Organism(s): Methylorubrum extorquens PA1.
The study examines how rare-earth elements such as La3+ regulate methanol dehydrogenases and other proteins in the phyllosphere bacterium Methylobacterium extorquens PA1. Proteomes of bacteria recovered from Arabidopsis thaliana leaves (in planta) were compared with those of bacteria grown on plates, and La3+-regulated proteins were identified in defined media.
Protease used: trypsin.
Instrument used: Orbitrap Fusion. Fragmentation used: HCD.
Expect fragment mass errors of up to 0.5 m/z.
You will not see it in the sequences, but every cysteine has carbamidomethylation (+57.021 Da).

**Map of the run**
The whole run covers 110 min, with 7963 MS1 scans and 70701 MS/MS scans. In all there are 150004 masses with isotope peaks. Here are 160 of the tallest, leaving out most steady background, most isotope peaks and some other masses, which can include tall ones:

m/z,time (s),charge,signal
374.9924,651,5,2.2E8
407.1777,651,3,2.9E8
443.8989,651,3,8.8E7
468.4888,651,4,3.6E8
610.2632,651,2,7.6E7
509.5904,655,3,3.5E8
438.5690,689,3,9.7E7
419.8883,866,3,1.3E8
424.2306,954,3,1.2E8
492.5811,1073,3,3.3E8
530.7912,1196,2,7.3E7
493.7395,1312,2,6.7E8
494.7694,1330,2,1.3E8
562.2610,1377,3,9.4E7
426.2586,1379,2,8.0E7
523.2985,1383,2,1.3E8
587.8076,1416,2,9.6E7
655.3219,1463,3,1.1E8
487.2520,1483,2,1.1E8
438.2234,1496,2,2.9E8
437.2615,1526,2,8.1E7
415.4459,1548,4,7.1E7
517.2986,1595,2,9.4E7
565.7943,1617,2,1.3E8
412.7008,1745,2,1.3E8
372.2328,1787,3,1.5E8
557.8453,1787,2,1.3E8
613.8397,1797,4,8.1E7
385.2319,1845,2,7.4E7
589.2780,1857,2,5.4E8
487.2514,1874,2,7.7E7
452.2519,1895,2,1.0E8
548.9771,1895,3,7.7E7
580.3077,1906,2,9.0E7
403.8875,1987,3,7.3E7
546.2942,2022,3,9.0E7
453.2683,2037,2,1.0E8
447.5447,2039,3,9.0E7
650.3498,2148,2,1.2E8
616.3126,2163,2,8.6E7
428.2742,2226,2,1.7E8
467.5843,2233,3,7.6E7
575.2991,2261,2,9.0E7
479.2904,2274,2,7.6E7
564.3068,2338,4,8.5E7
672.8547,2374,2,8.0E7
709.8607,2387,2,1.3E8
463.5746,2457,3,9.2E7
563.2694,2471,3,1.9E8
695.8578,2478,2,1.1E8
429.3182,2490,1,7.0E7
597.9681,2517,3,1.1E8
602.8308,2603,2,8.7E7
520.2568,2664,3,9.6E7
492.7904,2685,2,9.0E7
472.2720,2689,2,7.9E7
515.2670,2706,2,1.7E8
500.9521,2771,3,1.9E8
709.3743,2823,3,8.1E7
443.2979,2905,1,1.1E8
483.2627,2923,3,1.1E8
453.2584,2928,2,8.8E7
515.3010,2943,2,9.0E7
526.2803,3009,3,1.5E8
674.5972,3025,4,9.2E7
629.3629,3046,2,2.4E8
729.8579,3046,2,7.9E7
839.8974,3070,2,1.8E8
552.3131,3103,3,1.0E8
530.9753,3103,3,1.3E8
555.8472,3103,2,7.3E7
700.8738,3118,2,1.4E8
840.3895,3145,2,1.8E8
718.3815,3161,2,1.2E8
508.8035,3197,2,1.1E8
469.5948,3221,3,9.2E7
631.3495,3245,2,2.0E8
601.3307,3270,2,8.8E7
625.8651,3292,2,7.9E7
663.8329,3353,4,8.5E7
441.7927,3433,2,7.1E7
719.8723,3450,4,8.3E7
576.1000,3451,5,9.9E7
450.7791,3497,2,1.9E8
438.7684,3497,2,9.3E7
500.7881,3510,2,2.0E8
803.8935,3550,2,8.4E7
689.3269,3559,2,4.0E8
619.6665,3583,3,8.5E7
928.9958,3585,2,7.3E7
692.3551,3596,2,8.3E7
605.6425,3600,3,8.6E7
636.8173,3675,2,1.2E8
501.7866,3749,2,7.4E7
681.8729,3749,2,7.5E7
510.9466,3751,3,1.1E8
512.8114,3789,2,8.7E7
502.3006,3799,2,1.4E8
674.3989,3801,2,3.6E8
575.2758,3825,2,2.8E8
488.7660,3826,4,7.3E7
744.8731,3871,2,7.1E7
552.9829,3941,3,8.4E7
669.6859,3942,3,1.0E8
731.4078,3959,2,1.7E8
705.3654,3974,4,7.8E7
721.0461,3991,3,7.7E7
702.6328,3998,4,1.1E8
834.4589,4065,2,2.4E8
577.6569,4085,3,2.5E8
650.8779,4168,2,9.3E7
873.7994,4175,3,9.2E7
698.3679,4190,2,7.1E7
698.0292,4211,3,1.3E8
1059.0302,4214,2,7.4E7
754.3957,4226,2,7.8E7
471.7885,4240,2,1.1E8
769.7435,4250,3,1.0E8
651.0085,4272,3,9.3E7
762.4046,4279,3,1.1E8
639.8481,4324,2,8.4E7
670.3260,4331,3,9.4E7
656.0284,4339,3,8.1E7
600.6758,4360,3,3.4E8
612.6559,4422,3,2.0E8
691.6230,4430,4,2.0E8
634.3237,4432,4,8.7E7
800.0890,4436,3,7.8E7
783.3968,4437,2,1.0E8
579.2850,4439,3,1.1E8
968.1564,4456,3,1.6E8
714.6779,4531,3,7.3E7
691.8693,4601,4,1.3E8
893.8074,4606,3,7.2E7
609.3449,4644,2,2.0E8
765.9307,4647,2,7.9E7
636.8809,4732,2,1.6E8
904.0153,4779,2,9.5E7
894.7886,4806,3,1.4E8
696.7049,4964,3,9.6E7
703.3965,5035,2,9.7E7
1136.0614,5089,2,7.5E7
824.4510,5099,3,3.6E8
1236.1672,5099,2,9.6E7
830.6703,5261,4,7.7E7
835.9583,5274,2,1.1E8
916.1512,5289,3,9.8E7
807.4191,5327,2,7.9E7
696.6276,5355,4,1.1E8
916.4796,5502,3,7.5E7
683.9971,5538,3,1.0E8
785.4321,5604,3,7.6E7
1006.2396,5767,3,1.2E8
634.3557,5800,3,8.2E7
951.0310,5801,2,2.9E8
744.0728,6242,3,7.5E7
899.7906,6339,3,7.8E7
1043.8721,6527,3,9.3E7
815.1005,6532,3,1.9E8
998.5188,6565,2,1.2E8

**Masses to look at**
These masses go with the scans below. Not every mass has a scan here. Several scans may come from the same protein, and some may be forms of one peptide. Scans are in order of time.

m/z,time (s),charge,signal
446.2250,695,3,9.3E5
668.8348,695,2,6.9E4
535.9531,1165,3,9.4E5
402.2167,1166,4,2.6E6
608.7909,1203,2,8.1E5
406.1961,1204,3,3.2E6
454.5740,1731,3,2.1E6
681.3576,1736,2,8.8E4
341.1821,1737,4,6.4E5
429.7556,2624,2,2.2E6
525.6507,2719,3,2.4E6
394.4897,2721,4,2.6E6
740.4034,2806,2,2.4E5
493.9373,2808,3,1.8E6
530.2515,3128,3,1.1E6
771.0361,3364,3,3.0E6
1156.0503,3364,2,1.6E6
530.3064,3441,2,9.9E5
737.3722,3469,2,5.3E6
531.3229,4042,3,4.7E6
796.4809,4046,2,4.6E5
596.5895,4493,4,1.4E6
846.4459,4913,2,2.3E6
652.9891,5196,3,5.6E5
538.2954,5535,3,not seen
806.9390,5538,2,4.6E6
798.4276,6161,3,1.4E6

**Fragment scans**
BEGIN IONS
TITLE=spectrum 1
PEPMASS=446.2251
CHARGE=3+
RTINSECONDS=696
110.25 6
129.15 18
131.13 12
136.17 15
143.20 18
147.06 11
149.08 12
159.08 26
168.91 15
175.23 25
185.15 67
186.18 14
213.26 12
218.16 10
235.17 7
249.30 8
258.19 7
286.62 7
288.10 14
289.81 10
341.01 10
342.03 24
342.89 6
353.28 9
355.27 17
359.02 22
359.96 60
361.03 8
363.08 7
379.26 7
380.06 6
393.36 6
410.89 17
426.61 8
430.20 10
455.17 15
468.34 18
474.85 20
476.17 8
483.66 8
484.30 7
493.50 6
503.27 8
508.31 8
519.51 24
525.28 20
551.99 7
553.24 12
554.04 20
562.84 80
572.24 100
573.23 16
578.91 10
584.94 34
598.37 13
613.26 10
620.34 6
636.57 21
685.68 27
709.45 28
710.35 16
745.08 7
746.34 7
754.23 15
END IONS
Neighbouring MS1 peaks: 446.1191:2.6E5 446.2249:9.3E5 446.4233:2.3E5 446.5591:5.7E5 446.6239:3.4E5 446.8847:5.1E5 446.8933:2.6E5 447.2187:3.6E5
Fragment assignments:
* 175.23 = y1
* 572.24 = y5
* 709.45 = y6
* 355.27 = y6++
* 483.66 = y8++
* 519.51 = y9++
* 562.84 = y10++
* 213.26 = b2
* 353.28 = b4-H2O
* 185.15 = a2
* 110.25 = imm(H)
* 573.23 = y5 isotope
* 710.35 = y6 isotope
ID: VISAEQHPNADR (secure, 99%)
Protein: Phenylalanine--tRNA ligase beta subunit (pheT, A0AAX3WMI9, Methylorubrum extorquens)

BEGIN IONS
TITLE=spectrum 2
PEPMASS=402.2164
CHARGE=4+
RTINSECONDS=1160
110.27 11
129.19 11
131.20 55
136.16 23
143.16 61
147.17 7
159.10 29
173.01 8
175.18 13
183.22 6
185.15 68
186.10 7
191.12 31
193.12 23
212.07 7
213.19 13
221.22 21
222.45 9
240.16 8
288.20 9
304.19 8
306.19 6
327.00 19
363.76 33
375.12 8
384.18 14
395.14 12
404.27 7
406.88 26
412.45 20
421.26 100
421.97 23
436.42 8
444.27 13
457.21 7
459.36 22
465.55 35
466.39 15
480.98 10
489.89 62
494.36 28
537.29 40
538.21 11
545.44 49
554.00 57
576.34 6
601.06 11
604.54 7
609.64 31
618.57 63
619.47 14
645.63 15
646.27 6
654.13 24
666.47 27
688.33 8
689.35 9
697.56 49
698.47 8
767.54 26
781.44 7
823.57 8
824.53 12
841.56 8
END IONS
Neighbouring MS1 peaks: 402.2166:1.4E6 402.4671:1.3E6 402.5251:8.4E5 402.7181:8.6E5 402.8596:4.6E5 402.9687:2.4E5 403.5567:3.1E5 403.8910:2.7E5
Against scan 1, this peptide measures about 269.18 Da heavier. The peaks in common include scan 1's b2 and y1. Shifted by that mass, divided by the ion's charge: scan 1's y5 to 841.56 (y7 here), y6++ to 489.89 (y8++ here), y8++ to 618.57 (y10++ here), y9++ to 654.13 (y11++ here), y10++ to 697.56 (y12++ here).
Fragment assignments:
* 175.18 = y1
* 288.20 = y2
* 444.27 = y3
* 841.56 = y7
* 421.26 = y7++
* 489.89 = y8++
* 327.00 = y8+++
* 554.00 = y9++
* 618.57 = y10++
* 654.13 = y11++
* 436.42 = y11+++
* 697.56 = y12++
* 465.55 = y12+++
* 213.19 = b2
* 185.15 = a2
* 110.27 = imm(H)
ID: VISAEQHPNADRLR (secure, 99%)
Protein: Phenylalanine--tRNA ligase beta subunit (pheT, A0AAX3WMI9, Methylorubrum extorquens)

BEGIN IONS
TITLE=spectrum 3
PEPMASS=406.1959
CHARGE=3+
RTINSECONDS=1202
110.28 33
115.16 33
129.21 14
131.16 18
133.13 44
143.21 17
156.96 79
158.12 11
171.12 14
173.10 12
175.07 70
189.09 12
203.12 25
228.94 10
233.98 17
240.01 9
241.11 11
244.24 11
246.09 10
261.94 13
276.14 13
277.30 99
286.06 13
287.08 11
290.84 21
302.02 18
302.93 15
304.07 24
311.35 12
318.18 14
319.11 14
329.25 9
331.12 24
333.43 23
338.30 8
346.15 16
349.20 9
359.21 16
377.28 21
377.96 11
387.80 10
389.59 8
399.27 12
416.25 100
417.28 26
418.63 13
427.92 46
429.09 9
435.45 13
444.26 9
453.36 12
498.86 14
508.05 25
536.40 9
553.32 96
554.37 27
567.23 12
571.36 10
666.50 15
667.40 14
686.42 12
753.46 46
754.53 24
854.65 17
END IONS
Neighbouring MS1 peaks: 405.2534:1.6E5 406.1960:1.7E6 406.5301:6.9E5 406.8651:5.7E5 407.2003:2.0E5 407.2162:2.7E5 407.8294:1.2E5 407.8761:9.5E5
Fragment assignments:
* 246.09 = y2
* 359.21 = y3
* 416.25 = y4
* 553.32 = y5
* 277.30 = y5++
* 666.50 = y6
* 753.46 = y7
* 427.92 = y8++
* 508.05 = y9++
* 203.12 = b2
* 276.14 = b5++
* 399.27 = y4-NH3
* 175.07 = y1 or a2
* 377.28 = y7++ or y10+++
* 110.28 = imm(H)
* 417.28 = y4 isotope
* 554.37 = y5 isotope
* 754.53 = y7 isotope
ID: SDCTSIHGIAR (secure, 99%)
Protein: Phenylalanine--tRNA ligase beta subunit (pheT, A0AAX3WMI9, Methylorubrum extorquens)

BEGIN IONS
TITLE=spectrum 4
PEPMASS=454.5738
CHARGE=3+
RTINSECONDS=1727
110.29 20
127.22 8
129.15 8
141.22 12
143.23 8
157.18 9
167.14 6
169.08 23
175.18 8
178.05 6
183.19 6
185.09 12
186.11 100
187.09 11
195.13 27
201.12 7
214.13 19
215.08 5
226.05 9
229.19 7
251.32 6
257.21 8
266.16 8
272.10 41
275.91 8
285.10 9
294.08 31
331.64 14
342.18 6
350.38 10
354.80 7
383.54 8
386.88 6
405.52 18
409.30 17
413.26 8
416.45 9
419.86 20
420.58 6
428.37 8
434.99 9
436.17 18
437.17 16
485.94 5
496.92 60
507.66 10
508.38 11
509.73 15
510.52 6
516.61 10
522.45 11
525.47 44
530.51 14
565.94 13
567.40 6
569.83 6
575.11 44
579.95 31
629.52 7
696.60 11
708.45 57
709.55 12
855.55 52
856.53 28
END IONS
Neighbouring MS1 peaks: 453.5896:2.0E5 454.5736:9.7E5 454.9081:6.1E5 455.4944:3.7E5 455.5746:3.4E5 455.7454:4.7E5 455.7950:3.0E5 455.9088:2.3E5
Fragment assignments:
* 175.18 = y1
* 272.10 = y2
* 409.30 = y3
* 522.45 = y4
* 708.45 = y6
* 354.80 = y6++
* 855.55 = y7
* 428.37 = y7++
* 496.92 = y8++
* 331.64 = y8+++
* 525.47 = y9++
* 575.11 = y10++
* 214.13 = b2
* 565.94 = y10-H2O++
* 186.11 = a2
* 157.18 = y1-H2O or b3++
* 709.55 = y6 isotope
* 856.53 = y7 isotope
ID: NVVGHFGELHPR (secure, 99%)
Protein: Phenylalanine--tRNA ligase beta subunit (pheT, A0AAX3WMI9, Methylorubrum extorquens)

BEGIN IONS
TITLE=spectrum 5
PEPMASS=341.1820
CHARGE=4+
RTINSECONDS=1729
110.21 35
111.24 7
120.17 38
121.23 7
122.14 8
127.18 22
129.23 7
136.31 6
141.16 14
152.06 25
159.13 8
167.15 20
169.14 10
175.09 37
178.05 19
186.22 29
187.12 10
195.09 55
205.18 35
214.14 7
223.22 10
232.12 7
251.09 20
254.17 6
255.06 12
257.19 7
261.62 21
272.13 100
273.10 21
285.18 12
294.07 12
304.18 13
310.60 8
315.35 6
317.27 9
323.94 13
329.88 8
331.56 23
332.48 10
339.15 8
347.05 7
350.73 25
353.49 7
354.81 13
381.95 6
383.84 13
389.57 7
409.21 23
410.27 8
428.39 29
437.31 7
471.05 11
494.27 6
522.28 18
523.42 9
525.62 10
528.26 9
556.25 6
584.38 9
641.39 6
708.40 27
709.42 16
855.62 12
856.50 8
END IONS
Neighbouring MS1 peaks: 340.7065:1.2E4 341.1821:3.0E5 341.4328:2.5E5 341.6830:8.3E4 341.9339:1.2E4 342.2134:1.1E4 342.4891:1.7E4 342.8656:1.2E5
The same neutral mass as scan 4, at another charge and at about the same time. Recurring here: scan 4's b2, y1, y2, y3, y4, y6, y6++ and y7++.
Fragment assignments:
* 175.09 = y1
* 272.13 = y2
* 409.21 = y3
* 205.18 = y3++
* 522.28 = y4
* 261.62 = y4++
* 708.40 = y6
* 354.81 = y6++
* 428.39 = y7++
* 383.84 = y10+++
* 214.14 = b2
* 285.18 = a3
* 110.21 = imm(H)
* 120.17 = imm(F)
* 410.27 = y3 isotope
* 709.42 = y6 isotope
ID: NVVGHFGELHPR (secure, 99%)
Protein: Phenylalanine--tRNA ligase beta subunit (pheT, A0AAX3WMI9, Methylorubrum extorquens)

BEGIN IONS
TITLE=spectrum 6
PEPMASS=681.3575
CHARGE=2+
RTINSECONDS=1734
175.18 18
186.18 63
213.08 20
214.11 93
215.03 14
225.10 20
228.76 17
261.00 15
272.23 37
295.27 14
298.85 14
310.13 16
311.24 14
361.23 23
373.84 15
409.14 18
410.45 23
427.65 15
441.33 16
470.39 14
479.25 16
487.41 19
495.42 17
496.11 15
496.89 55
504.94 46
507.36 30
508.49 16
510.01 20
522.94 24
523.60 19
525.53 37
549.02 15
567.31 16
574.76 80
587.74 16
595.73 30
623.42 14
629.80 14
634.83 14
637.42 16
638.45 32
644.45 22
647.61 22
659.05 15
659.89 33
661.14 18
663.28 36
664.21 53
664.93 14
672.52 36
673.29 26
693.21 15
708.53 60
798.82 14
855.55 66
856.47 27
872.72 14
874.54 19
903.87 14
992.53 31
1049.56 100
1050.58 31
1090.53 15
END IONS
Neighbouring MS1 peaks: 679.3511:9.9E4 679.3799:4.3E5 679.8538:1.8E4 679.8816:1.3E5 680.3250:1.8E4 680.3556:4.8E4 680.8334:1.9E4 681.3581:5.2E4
The same neutral mass as scan 4, in a different charge state and at about the same time. Recurring here: scan 4's y1, y2, y3, y6, y7, y8++, y9++ and y10++.
Fragment assignments:
* 175.18 = y1
* 272.23 = y2
* 409.14 = y3
* 708.53 = y6
* 855.55 = y7
* 992.53 = y8
* 496.89 = y8++
* 1049.56 = y9
* 525.53 = y9++
* 574.76 = y10++
* 214.11 = b2
* 507.36 = b5
* 1090.53 = b10
* 295.27 = b3-H2O
* 637.42 = b6-NH3
* 186.18 = a2
* 479.25 = a5
* 672.52 = prec-H2O++
* 856.47 = y7 isotope
* 1050.58 = y9 isotope
ID: NVVGHFGELHPR (secure, 99%)
Protein: Phenylalanine--tRNA ligase beta subunit (pheT, A0AAX3WMI9, Methylorubrum extorquens)

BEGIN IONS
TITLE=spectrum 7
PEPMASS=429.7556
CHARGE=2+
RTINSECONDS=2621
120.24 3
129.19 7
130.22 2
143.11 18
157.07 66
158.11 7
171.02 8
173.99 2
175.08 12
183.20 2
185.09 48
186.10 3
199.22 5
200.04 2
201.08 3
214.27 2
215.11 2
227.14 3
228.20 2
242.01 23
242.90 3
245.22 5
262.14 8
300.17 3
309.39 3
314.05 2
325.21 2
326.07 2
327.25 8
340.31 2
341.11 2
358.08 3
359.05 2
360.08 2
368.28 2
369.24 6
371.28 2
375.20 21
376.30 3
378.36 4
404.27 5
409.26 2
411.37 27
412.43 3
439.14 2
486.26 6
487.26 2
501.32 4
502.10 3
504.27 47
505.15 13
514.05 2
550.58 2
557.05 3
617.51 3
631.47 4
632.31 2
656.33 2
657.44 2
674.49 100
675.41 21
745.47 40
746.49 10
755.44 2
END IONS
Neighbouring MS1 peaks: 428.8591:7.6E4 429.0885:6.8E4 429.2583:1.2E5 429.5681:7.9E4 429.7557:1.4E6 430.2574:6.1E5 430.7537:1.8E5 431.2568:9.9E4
Fragment assignments:
* 175.08 = y1
* 262.14 = y2
* 375.20 = y3
* 504.27 = y4
* 674.49 = y6
* 745.47 = y7
* 185.09 = b2
* 242.01 = b3
* 486.26 = y4-H2O
* 157.07 = a2
* 327.25 = a4
* 376.30 = y3 isotope
* 505.15 = y4 isotope
* 675.41 = y6 isotope
* 746.49 = y7 isotope
ID: LAGIELSR (secure, 99%)
Protein: Phenylalanine--tRNA ligase beta subunit (pheT, A0AAX3WMI9, Methylorubrum extorquens)

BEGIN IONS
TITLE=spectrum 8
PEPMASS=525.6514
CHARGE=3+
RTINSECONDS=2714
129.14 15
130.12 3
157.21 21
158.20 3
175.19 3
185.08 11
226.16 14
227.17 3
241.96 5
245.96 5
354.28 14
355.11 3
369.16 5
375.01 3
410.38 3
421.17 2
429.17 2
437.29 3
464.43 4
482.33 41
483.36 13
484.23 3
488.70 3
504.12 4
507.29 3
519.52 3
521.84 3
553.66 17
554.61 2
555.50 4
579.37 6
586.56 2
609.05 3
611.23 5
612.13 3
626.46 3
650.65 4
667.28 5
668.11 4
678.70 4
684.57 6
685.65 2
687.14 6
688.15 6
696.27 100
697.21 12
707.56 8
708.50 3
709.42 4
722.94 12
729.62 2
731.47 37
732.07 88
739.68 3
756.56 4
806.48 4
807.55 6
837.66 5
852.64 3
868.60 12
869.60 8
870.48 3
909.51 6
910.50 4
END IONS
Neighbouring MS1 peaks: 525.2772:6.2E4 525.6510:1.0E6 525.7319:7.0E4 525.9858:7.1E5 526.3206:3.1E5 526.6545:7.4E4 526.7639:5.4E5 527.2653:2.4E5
Fragment assignments:
* 175.19 = y1
* 482.33 = y4
* 707.56 = y6
* 354.28 = y6++
* 553.66 = y9++
* 696.27 = y12++
* 731.47 = y13++
* 185.08 = b2
* 626.46 = b6
* 868.60 = b8
* 157.21 = a2 or y1-H2O
* 708.50 = y6 isotope
* 869.60 = b8 isotope
ID: IAGLDRIEPKPLPR (secure, 99%)
Protein: Phenylalanine--tRNA ligase beta subunit (pheT, A0AAX3WMI9, Methylorubrum extorquens)

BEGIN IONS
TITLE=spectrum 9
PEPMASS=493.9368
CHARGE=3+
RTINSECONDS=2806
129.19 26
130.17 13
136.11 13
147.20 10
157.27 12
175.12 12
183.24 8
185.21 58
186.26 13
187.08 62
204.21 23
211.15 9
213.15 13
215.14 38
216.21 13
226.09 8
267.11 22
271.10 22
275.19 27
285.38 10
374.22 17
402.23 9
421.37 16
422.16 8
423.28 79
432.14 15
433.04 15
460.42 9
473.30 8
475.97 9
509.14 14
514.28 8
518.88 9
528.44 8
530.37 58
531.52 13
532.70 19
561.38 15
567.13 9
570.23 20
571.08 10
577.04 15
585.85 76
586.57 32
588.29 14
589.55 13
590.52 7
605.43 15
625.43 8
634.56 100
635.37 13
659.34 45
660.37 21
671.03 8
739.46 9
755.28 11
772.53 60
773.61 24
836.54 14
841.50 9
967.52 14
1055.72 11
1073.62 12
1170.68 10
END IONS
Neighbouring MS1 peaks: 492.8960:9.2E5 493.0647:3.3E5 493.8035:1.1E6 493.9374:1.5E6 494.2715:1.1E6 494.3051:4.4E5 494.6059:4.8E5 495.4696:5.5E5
Fragment assignments:
* 147.20 = y1
* 204.21 = y2
* 432.14 = y4
* 1073.62 = y9
* 1170.68 = y10
* 585.85 = y10++
* 634.56 = y11++
* 423.28 = y11+++
* 213.15 = b2
* 836.54 = b7
* 129.19 = y1-H2O
* 187.08 = y2-NH3
* 528.44 = y9-H2O++
* 625.43 = y11-H2O++
* 185.21 = a2
ID: VLPPSWRPDVEGK (secure, 99%)
Protein: Phenylalanine--tRNA ligase beta subunit (pheT, A0AAX3WMI9, Methylorubrum extorquens)

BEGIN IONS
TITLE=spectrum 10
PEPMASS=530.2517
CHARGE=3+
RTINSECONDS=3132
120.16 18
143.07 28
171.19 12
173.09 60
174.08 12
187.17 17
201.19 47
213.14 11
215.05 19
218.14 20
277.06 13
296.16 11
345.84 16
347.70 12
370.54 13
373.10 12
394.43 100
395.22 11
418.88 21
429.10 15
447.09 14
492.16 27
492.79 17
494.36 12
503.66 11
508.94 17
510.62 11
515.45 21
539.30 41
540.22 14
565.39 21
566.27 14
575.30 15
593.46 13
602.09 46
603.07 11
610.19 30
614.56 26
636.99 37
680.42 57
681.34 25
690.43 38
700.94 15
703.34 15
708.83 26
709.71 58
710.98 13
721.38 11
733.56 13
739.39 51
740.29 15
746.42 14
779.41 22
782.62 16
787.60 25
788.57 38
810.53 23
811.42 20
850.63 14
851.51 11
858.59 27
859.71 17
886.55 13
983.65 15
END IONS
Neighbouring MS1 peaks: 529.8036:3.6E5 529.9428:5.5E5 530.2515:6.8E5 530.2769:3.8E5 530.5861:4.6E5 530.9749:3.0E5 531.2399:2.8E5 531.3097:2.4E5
Fragment assignments:
* 218.14 = y2
* 494.36 = y4
* 565.39 = y5
* 680.42 = y6
* 779.41 = y7
* 850.63 = y8
* 539.30 = b5
* 739.39 = b7
* 370.54 = b7++
* 201.19 = y2-NH3
* 721.38 = b7-H2O
* 296.16 = a2
* 120.16 = imm(F)
* 540.22 = b5 isotope
* 681.34 = y6 isotope
* 740.29 = b7 isotope
ID: HWSGAAEAVDAFEAK (secure, 99%)
Protein: Phenylalanine--tRNA ligase beta subunit (pheT, A0AAX3WMI9, Methylorubrum extorquens)

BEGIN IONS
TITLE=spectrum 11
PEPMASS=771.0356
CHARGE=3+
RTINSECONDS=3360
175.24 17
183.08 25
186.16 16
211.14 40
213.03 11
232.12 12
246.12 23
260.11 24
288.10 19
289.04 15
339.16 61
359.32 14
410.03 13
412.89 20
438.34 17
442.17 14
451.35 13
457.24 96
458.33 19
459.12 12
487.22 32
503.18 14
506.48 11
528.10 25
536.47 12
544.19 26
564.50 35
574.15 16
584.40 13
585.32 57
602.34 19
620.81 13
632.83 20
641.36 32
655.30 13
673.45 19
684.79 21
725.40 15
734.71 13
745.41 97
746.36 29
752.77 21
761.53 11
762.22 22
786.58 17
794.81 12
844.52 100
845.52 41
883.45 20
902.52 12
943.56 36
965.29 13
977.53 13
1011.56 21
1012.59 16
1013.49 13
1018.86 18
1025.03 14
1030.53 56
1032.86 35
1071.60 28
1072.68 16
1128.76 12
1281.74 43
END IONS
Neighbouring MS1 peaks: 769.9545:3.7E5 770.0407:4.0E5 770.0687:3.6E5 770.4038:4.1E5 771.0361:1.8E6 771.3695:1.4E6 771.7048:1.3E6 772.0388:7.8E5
Fragment assignments:
* 175.24 = y1
* 246.12 = y2
* 457.24 = y4
* 585.32 = y6
* 745.41 = y7
* 844.52 = y8
* 943.56 = y9
* 1071.60 = y10
* 536.47 = y10++
* 1281.74 = y12
* 641.36 = y12++
* 260.11 = b2
* 487.22 = b4
* 602.34 = b5
* 673.45 = b6
* 902.52 = b9
* 1030.53 = b10
* 564.50 = b11++
* 620.81 = b12++
* 684.79 = b13++
* 655.30 = b6-H2O
* 883.45 = b17-H2O++
* 232.12 = a2
* 584.40 = b5-H2O or y11-NH3++
* 458.33 = y4 isotope
* 746.36 = y7 isotope
* 845.52 = y8 isotope
* 1072.68 = y10 isotope
ID: VCQVDAGDGQPLQVVCGAPNAR (secure, 99%)
Protein: Phenylalanine--tRNA ligase beta subunit (pheT, A0AAX3WMI9, Methylorubrum extorquens)

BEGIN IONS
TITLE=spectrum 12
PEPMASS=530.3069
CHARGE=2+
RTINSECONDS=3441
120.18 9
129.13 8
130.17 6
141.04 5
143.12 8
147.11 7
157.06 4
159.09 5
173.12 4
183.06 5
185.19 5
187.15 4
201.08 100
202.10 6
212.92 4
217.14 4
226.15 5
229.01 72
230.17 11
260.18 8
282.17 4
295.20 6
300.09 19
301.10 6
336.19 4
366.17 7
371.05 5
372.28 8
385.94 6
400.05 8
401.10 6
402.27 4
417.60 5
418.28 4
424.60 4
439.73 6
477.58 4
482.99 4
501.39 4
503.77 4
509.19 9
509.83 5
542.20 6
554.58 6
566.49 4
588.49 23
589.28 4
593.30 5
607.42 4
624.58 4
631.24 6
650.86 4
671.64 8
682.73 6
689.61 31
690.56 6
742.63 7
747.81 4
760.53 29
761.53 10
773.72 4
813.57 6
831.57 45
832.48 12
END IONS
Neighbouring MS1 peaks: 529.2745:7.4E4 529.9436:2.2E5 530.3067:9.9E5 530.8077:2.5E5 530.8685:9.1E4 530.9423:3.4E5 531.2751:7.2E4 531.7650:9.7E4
Fragment assignments:
* 147.11 = y1
* 260.18 = y2
* 418.28 = y4
* 588.49 = y6
* 689.61 = y7
* 760.53 = y8
* 831.57 = y9
* 229.01 = b2
* 300.09 = b3
* 129.13 = y1-H2O
* 813.57 = y9-H2O
* 282.17 = b3-H2O
* 201.08 = a2
* 690.56 = y7 isotope
* 761.53 = y8 isotope
* 832.48 = y9 isotope
ID: DLAATGLGTLK (secure, 99%)
Protein: Phenylalanine--tRNA ligase beta subunit (pheT, A0AAX3WMI9, Methylorubrum extorquens)

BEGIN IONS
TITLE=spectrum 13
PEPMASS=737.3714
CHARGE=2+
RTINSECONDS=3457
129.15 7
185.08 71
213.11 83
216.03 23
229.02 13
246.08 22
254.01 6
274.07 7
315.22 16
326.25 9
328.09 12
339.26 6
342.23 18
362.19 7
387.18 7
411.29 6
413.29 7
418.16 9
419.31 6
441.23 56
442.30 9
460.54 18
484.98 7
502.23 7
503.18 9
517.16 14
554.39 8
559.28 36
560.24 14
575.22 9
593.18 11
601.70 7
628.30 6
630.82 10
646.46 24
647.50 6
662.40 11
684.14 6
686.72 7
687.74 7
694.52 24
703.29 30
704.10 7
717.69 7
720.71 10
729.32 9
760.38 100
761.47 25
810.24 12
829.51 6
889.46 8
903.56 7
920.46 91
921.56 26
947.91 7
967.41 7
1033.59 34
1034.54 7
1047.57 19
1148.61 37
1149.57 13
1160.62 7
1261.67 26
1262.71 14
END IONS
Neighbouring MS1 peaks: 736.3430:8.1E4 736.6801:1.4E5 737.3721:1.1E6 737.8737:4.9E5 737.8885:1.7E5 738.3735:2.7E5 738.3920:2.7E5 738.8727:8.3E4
Fragment assignments:
* 246.08 = y2
* 559.28 = y5
* 646.46 = y6
* 703.29 = y7
* 760.38 = y8
* 920.46 = y9
* 1033.59 = y10
* 517.16 = y10++
* 1148.61 = y11
* 575.22 = y11++
* 1261.67 = y12
* 213.11 = b2
* 326.25 = b3
* 441.23 = b4
* 554.39 = b5
* 229.02 = y2-NH3
* 628.30 = y6-H2O
* 185.08 = a2
* 413.29 = a4
* 442.30 = b4 isotope
* 560.24 = y5 isotope
* 647.50 = y6 isotope
* 704.10 = y7 isotope
* 761.47 = y8 isotope
* 921.56 = y9 isotope
* 1034.54 = y10 isotope
* 1149.57 = y11 isotope
* 1262.71 = y12 isotope
ID: LVIDLCGGSPSEAR (secure, 99%)
Protein: Phenylalanine--tRNA ligase beta subunit (pheT, A0AAX3WMI9, Methylorubrum extorquens)

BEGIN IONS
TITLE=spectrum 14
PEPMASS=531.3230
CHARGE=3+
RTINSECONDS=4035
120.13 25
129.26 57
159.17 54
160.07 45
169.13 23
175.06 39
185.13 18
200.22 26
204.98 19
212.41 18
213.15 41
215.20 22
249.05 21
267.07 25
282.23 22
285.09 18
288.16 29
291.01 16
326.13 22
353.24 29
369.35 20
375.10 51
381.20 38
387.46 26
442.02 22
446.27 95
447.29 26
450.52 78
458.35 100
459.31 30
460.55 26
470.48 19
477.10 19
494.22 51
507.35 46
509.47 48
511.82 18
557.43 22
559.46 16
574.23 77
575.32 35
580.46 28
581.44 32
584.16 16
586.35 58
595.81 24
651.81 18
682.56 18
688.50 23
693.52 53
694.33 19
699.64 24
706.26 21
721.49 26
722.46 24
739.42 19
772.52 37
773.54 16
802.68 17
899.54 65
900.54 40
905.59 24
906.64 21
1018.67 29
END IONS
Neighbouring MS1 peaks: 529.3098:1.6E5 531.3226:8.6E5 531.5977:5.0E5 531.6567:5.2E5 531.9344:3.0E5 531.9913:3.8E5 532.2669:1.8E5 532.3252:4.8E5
Fragment assignments:
* 175.06 = y1
* 375.10 = y3
* 446.27 = y4
* 574.23 = y5
* 899.54 = y8
* 450.52 = y8++
* 200.22 = b2
* 580.46 = b6
* 291.01 = b6++
* 693.52 = b7
* 905.59 = b9
* 1018.67 = b10
* 447.29 = y4 isotope
* 575.32 = y5 isotope
* 694.33 = b7 isotope
* 900.54 = y8 isotope
ID: AKPALVLPDLQAISR (secure, 99%)
Protein: Phenylalanine--tRNA ligase beta subunit (pheT, A0AAX3WMI9, Methylorubrum extorquens)

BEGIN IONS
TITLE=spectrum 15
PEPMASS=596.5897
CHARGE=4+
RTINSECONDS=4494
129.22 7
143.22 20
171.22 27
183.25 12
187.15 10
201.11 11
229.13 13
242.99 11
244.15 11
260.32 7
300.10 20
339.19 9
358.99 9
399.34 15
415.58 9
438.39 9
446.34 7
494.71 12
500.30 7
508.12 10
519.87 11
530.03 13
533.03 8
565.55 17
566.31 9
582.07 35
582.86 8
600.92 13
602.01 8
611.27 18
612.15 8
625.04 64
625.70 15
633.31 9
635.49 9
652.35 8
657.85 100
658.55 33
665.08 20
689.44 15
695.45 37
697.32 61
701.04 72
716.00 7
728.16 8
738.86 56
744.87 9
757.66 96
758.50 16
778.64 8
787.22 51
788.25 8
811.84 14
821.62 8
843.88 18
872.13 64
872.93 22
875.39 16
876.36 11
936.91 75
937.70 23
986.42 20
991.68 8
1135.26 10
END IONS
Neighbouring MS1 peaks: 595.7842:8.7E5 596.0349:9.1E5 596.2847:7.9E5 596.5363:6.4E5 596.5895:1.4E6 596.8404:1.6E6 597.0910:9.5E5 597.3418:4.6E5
Fragment assignments:
* 530.03 = y9++
* 565.55 = y10++
* 600.92 = y11++
* 665.08 = y12++
* 787.22 = y14++
* 843.88 = y15++
* 872.13 = y16++
* 582.07 = y16+++
* 936.91 = y17++
* 625.04 = y17+++
* 986.42 = y18++
* 657.85 = y18+++
* 701.04 = y19+++
* 738.86 = y20+++
* 757.66 = y21+++
* 171.22 = b2
* 229.13 = y2-NH3
ID: IGLEVEGIEDKAAALRPYVIAR (uncertain, 50%); else IGLEVEGLEDKAAALRPYVIAR (uncertain, 50%)
Protein: Phenylalanine--tRNA ligase beta subunit (pheT, A0AAX3WMI9, Methylorubrum extorquens)

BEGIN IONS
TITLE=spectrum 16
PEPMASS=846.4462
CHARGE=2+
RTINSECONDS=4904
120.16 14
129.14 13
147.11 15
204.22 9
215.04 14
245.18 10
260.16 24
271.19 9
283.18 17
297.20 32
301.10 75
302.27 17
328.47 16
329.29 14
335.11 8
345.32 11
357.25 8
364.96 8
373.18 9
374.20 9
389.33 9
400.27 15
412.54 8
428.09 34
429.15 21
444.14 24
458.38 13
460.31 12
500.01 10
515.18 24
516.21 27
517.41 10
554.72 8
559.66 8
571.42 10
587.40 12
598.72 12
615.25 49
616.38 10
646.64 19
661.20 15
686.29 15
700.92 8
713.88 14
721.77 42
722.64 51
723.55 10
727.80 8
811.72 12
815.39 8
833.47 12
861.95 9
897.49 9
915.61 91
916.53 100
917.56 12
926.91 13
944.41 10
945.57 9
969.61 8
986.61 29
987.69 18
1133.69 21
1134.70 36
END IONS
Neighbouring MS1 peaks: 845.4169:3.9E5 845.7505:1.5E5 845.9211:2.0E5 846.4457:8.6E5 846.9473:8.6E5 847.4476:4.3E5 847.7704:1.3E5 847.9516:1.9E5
Fragment assignments:
* 147.11 = y1
* 204.22 = y2
* 301.10 = y3
* 400.27 = y4
* 721.77 = y7
* 915.61 = y9
* 458.38 = y9++
* 986.61 = y10
* 1133.69 = y11
* 129.14 = b2
* 260.16 = b3
* 373.18 = b4
* 460.31 = b5
* 283.18 = y3-H2O
* 897.49 = y9-H2O
* 969.61 = y10-NH3
* 345.32 = a4
* 120.16 = imm(F)
* 987.69 = y10 isotope
ID: AGMLSVFAPPGTYVPGK (secure, 99%)
Protein: Phenylalanine--tRNA ligase beta subunit (pheT, A0AAX3WMI9, Methylorubrum extorquens)

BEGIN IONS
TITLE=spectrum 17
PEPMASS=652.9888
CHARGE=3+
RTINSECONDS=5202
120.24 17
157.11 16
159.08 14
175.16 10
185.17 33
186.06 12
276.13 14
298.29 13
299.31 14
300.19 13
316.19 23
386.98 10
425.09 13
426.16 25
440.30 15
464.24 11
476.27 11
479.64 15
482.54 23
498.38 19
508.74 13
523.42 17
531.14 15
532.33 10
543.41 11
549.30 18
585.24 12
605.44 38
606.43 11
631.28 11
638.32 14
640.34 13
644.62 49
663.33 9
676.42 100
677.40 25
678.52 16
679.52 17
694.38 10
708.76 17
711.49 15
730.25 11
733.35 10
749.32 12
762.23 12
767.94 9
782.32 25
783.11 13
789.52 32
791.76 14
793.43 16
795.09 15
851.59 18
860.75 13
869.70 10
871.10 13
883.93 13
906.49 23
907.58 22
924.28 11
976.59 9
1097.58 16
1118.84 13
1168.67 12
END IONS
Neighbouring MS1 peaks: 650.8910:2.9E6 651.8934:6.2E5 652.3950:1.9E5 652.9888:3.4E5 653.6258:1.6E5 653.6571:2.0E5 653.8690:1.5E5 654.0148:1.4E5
Fragment assignments:
* 175.16 = y1
* 276.13 = y2
* 476.27 = y4
* 605.44 = y5
* 676.42 = y6
* 789.52 = y7
* 711.49 = b6
* 782.32 = b7
* 1097.58 = b10
* 549.30 = b10++
* 1168.67 = b11
* 606.43 = y5 isotope
* 677.40 = y6 isotope
ID: DHLDTEASLDAIAESLTR (secure, 99%)
Protein: Phenylalanine--tRNA ligase beta subunit (pheT, A0AAX3WMI9, Methylorubrum extorquens)

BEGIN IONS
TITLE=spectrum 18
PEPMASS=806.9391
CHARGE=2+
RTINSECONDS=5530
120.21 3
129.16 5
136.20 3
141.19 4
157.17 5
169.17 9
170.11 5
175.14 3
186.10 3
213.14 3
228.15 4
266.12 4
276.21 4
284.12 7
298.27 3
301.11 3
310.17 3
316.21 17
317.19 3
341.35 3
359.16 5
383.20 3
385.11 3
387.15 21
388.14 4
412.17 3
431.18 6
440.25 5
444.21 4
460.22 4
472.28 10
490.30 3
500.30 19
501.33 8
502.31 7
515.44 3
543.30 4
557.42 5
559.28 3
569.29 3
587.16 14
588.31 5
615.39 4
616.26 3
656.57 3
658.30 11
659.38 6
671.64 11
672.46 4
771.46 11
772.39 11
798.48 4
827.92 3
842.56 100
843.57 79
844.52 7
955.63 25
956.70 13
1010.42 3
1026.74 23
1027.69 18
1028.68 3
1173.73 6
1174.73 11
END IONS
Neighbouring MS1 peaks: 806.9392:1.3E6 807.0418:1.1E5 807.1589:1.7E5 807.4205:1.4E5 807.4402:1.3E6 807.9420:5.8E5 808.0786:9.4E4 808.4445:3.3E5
Fragment assignments:
* 175.14 = y1
* 276.21 = y2
* 460.22 = y4
* 842.56 = y8
* 955.63 = y9
* 1026.74 = y10
* 1173.73 = y11
* 671.64 = y13++
* 440.25 = b5
* 658.30 = b7
* 771.46 = b8
* 557.42 = y5-H2O
* 569.29 = b6-H2O
* 129.16 = a2
* 559.28 = a6
* 587.16 = b6 or y11++
* 120.21 = imm(F)
* 659.38 = b7 isotope
* 956.70 = y9 isotope
* 1027.69 = y10 isotope
ID: GVDPAFALPGLDLATR (secure, 99%)
Protein: a variant or close relative of Phenylalanine--tRNA ligase beta subunit (pheT, A0AAX3WMI9, Methylorubrum extorquens)

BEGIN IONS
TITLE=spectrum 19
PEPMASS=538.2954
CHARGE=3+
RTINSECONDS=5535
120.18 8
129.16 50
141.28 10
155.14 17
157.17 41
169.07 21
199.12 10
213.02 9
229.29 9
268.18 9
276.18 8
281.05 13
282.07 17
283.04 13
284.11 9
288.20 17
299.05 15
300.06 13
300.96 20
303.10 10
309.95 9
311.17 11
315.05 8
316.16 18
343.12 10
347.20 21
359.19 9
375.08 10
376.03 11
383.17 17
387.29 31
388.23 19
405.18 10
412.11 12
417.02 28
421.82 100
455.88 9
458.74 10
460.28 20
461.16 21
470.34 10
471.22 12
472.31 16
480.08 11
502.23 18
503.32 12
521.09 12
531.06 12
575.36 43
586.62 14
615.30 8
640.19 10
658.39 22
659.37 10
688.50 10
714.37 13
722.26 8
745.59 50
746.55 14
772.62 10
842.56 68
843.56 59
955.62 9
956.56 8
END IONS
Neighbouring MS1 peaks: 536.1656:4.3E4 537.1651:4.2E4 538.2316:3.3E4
Same neutral mass as scan 18, in a different charge state and at about the same time. Recurring here: that scan's b7, y2, y4, y8 and y9.
Fragment assignments:
* 276.18 = y2
* 347.20 = y3
* 460.28 = y4
* 575.36 = y5
* 288.20 = y5++
* 688.50 = y6
* 745.59 = y7
* 842.56 = y8
* 421.82 = y8++
* 955.62 = y9
* 157.17 = b2
* 658.39 = b7
* 129.16 = a2
* 120.18 = imm(F)
* 659.37 = b7 isotope
* 746.55 = y7 isotope
ID: GVDPAFALPGLDLATR (secure, 99%)
Protein: a variant or close relative of Phenylalanine--tRNA ligase beta subunit (pheT, A0AAX3WMI9, Methylorubrum extorquens)

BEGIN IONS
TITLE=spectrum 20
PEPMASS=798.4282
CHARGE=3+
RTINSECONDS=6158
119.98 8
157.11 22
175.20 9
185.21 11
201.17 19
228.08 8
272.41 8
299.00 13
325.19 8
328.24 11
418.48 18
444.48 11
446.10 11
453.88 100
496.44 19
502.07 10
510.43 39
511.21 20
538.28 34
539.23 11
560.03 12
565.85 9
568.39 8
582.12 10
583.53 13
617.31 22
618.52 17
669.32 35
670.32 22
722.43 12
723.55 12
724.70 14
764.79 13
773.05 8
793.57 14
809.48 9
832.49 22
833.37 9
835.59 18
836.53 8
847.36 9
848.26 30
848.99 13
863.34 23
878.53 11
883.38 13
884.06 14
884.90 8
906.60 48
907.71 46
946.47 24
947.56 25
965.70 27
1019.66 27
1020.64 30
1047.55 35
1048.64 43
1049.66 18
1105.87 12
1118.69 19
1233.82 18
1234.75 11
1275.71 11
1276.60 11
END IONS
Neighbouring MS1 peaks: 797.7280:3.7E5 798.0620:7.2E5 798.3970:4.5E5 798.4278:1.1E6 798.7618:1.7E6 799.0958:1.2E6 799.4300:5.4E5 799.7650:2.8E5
Fragment assignments:
* 175.20 = y1
* 538.28 = y4
* 669.32 = y5
* 832.49 = y6
* 946.47 = y7
* 1047.55 = y8
* 1275.71 = y10
* 185.21 = b2
* 835.59 = b8
* 418.48 = b8++
* 906.60 = b9
* 453.88 = b9++
* 1019.66 = b10
* 510.43 = b10++
* 1118.69 = b11
* 560.03 = b11++
* 1233.82 = b12
* 617.31 = b12++
* 724.70 = b14++
* 863.34 = b16++
* 157.11 = y1-H2O or a2
* 119.98 = imm(F)
* 539.23 = y4 isotope
* 833.37 = y6 isotope
* 836.53 = b8 isotope
* 1234.75 = b12 isotope
ID: AIGLRPINALVDITNYMTFDR (secure, 99%)
Protein: Phenylalanine--tRNA ligase beta subunit (pheT, A0AAX3WMI9, Methylorubrum extorquens)

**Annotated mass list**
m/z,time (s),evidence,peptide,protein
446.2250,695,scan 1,VISAEQHPNADR,pheT
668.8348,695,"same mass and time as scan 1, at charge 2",VISAEQHPNADR,pheT
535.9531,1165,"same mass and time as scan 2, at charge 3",VISAEQHPNADRLR,pheT
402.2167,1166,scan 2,VISAEQHPNADRLR,pheT
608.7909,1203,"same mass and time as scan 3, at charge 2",SDCTSIHGIAR,pheT
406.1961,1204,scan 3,SDCTSIHGIAR,pheT
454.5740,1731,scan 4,NVVGHFGELHPR,pheT
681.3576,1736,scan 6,NVVGHFGELHPR,pheT
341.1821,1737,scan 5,NVVGHFGELHPR,pheT
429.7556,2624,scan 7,LAGIELSR,pheT
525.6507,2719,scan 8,IAGLDRIEPKPLPR,pheT
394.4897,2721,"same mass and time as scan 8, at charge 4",IAGLDRIEPKPLPR,pheT
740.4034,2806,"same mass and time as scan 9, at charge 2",VLPPSWRPDVEGK,pheT
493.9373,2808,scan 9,VLPPSWRPDVEGK,pheT
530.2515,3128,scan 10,HWSGAAEAVDAFEAK,pheT
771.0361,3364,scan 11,VCQVDAGDGQPLQVVCGAPNAR,pheT
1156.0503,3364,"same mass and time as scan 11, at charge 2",VCQVDAGDGQPLQVVCGAPNAR,pheT
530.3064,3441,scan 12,DLAATGLGTLK,pheT
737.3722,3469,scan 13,LVIDLCGGSPSEAR,pheT
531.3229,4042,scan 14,AKPALVLPDLQAISR,pheT
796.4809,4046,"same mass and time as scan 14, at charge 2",AKPALVLPDLQAISR,pheT
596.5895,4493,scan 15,IGLEVEGIEDKAAALRPYVIAR (I or L uncertain),pheT
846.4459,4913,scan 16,AGMLSVFAPPGTYVPGK,pheT
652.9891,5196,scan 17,DHLDTEASLDAIAESLTR,pheT
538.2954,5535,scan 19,GVDPAFALPGLDLATR,a variant or close relative of pheT
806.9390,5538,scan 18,GVDPAFALPGLDLATR,a variant or close relative of pheT
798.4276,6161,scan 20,AIGLRPINALVDITNYMTFDR,pheT

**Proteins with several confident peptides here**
- Scans 1, 2, 3, 4, 5, 6, 7, 8, 9, 10, 11, 12, 13, 14, 15, 16, 17, 18, 19 and 20: 17 peptides of Phenylalanine--tRNA ligase beta subunit (pheT, A0AAX3WMI9, Methylorubrum extorquens) or of its close relatives.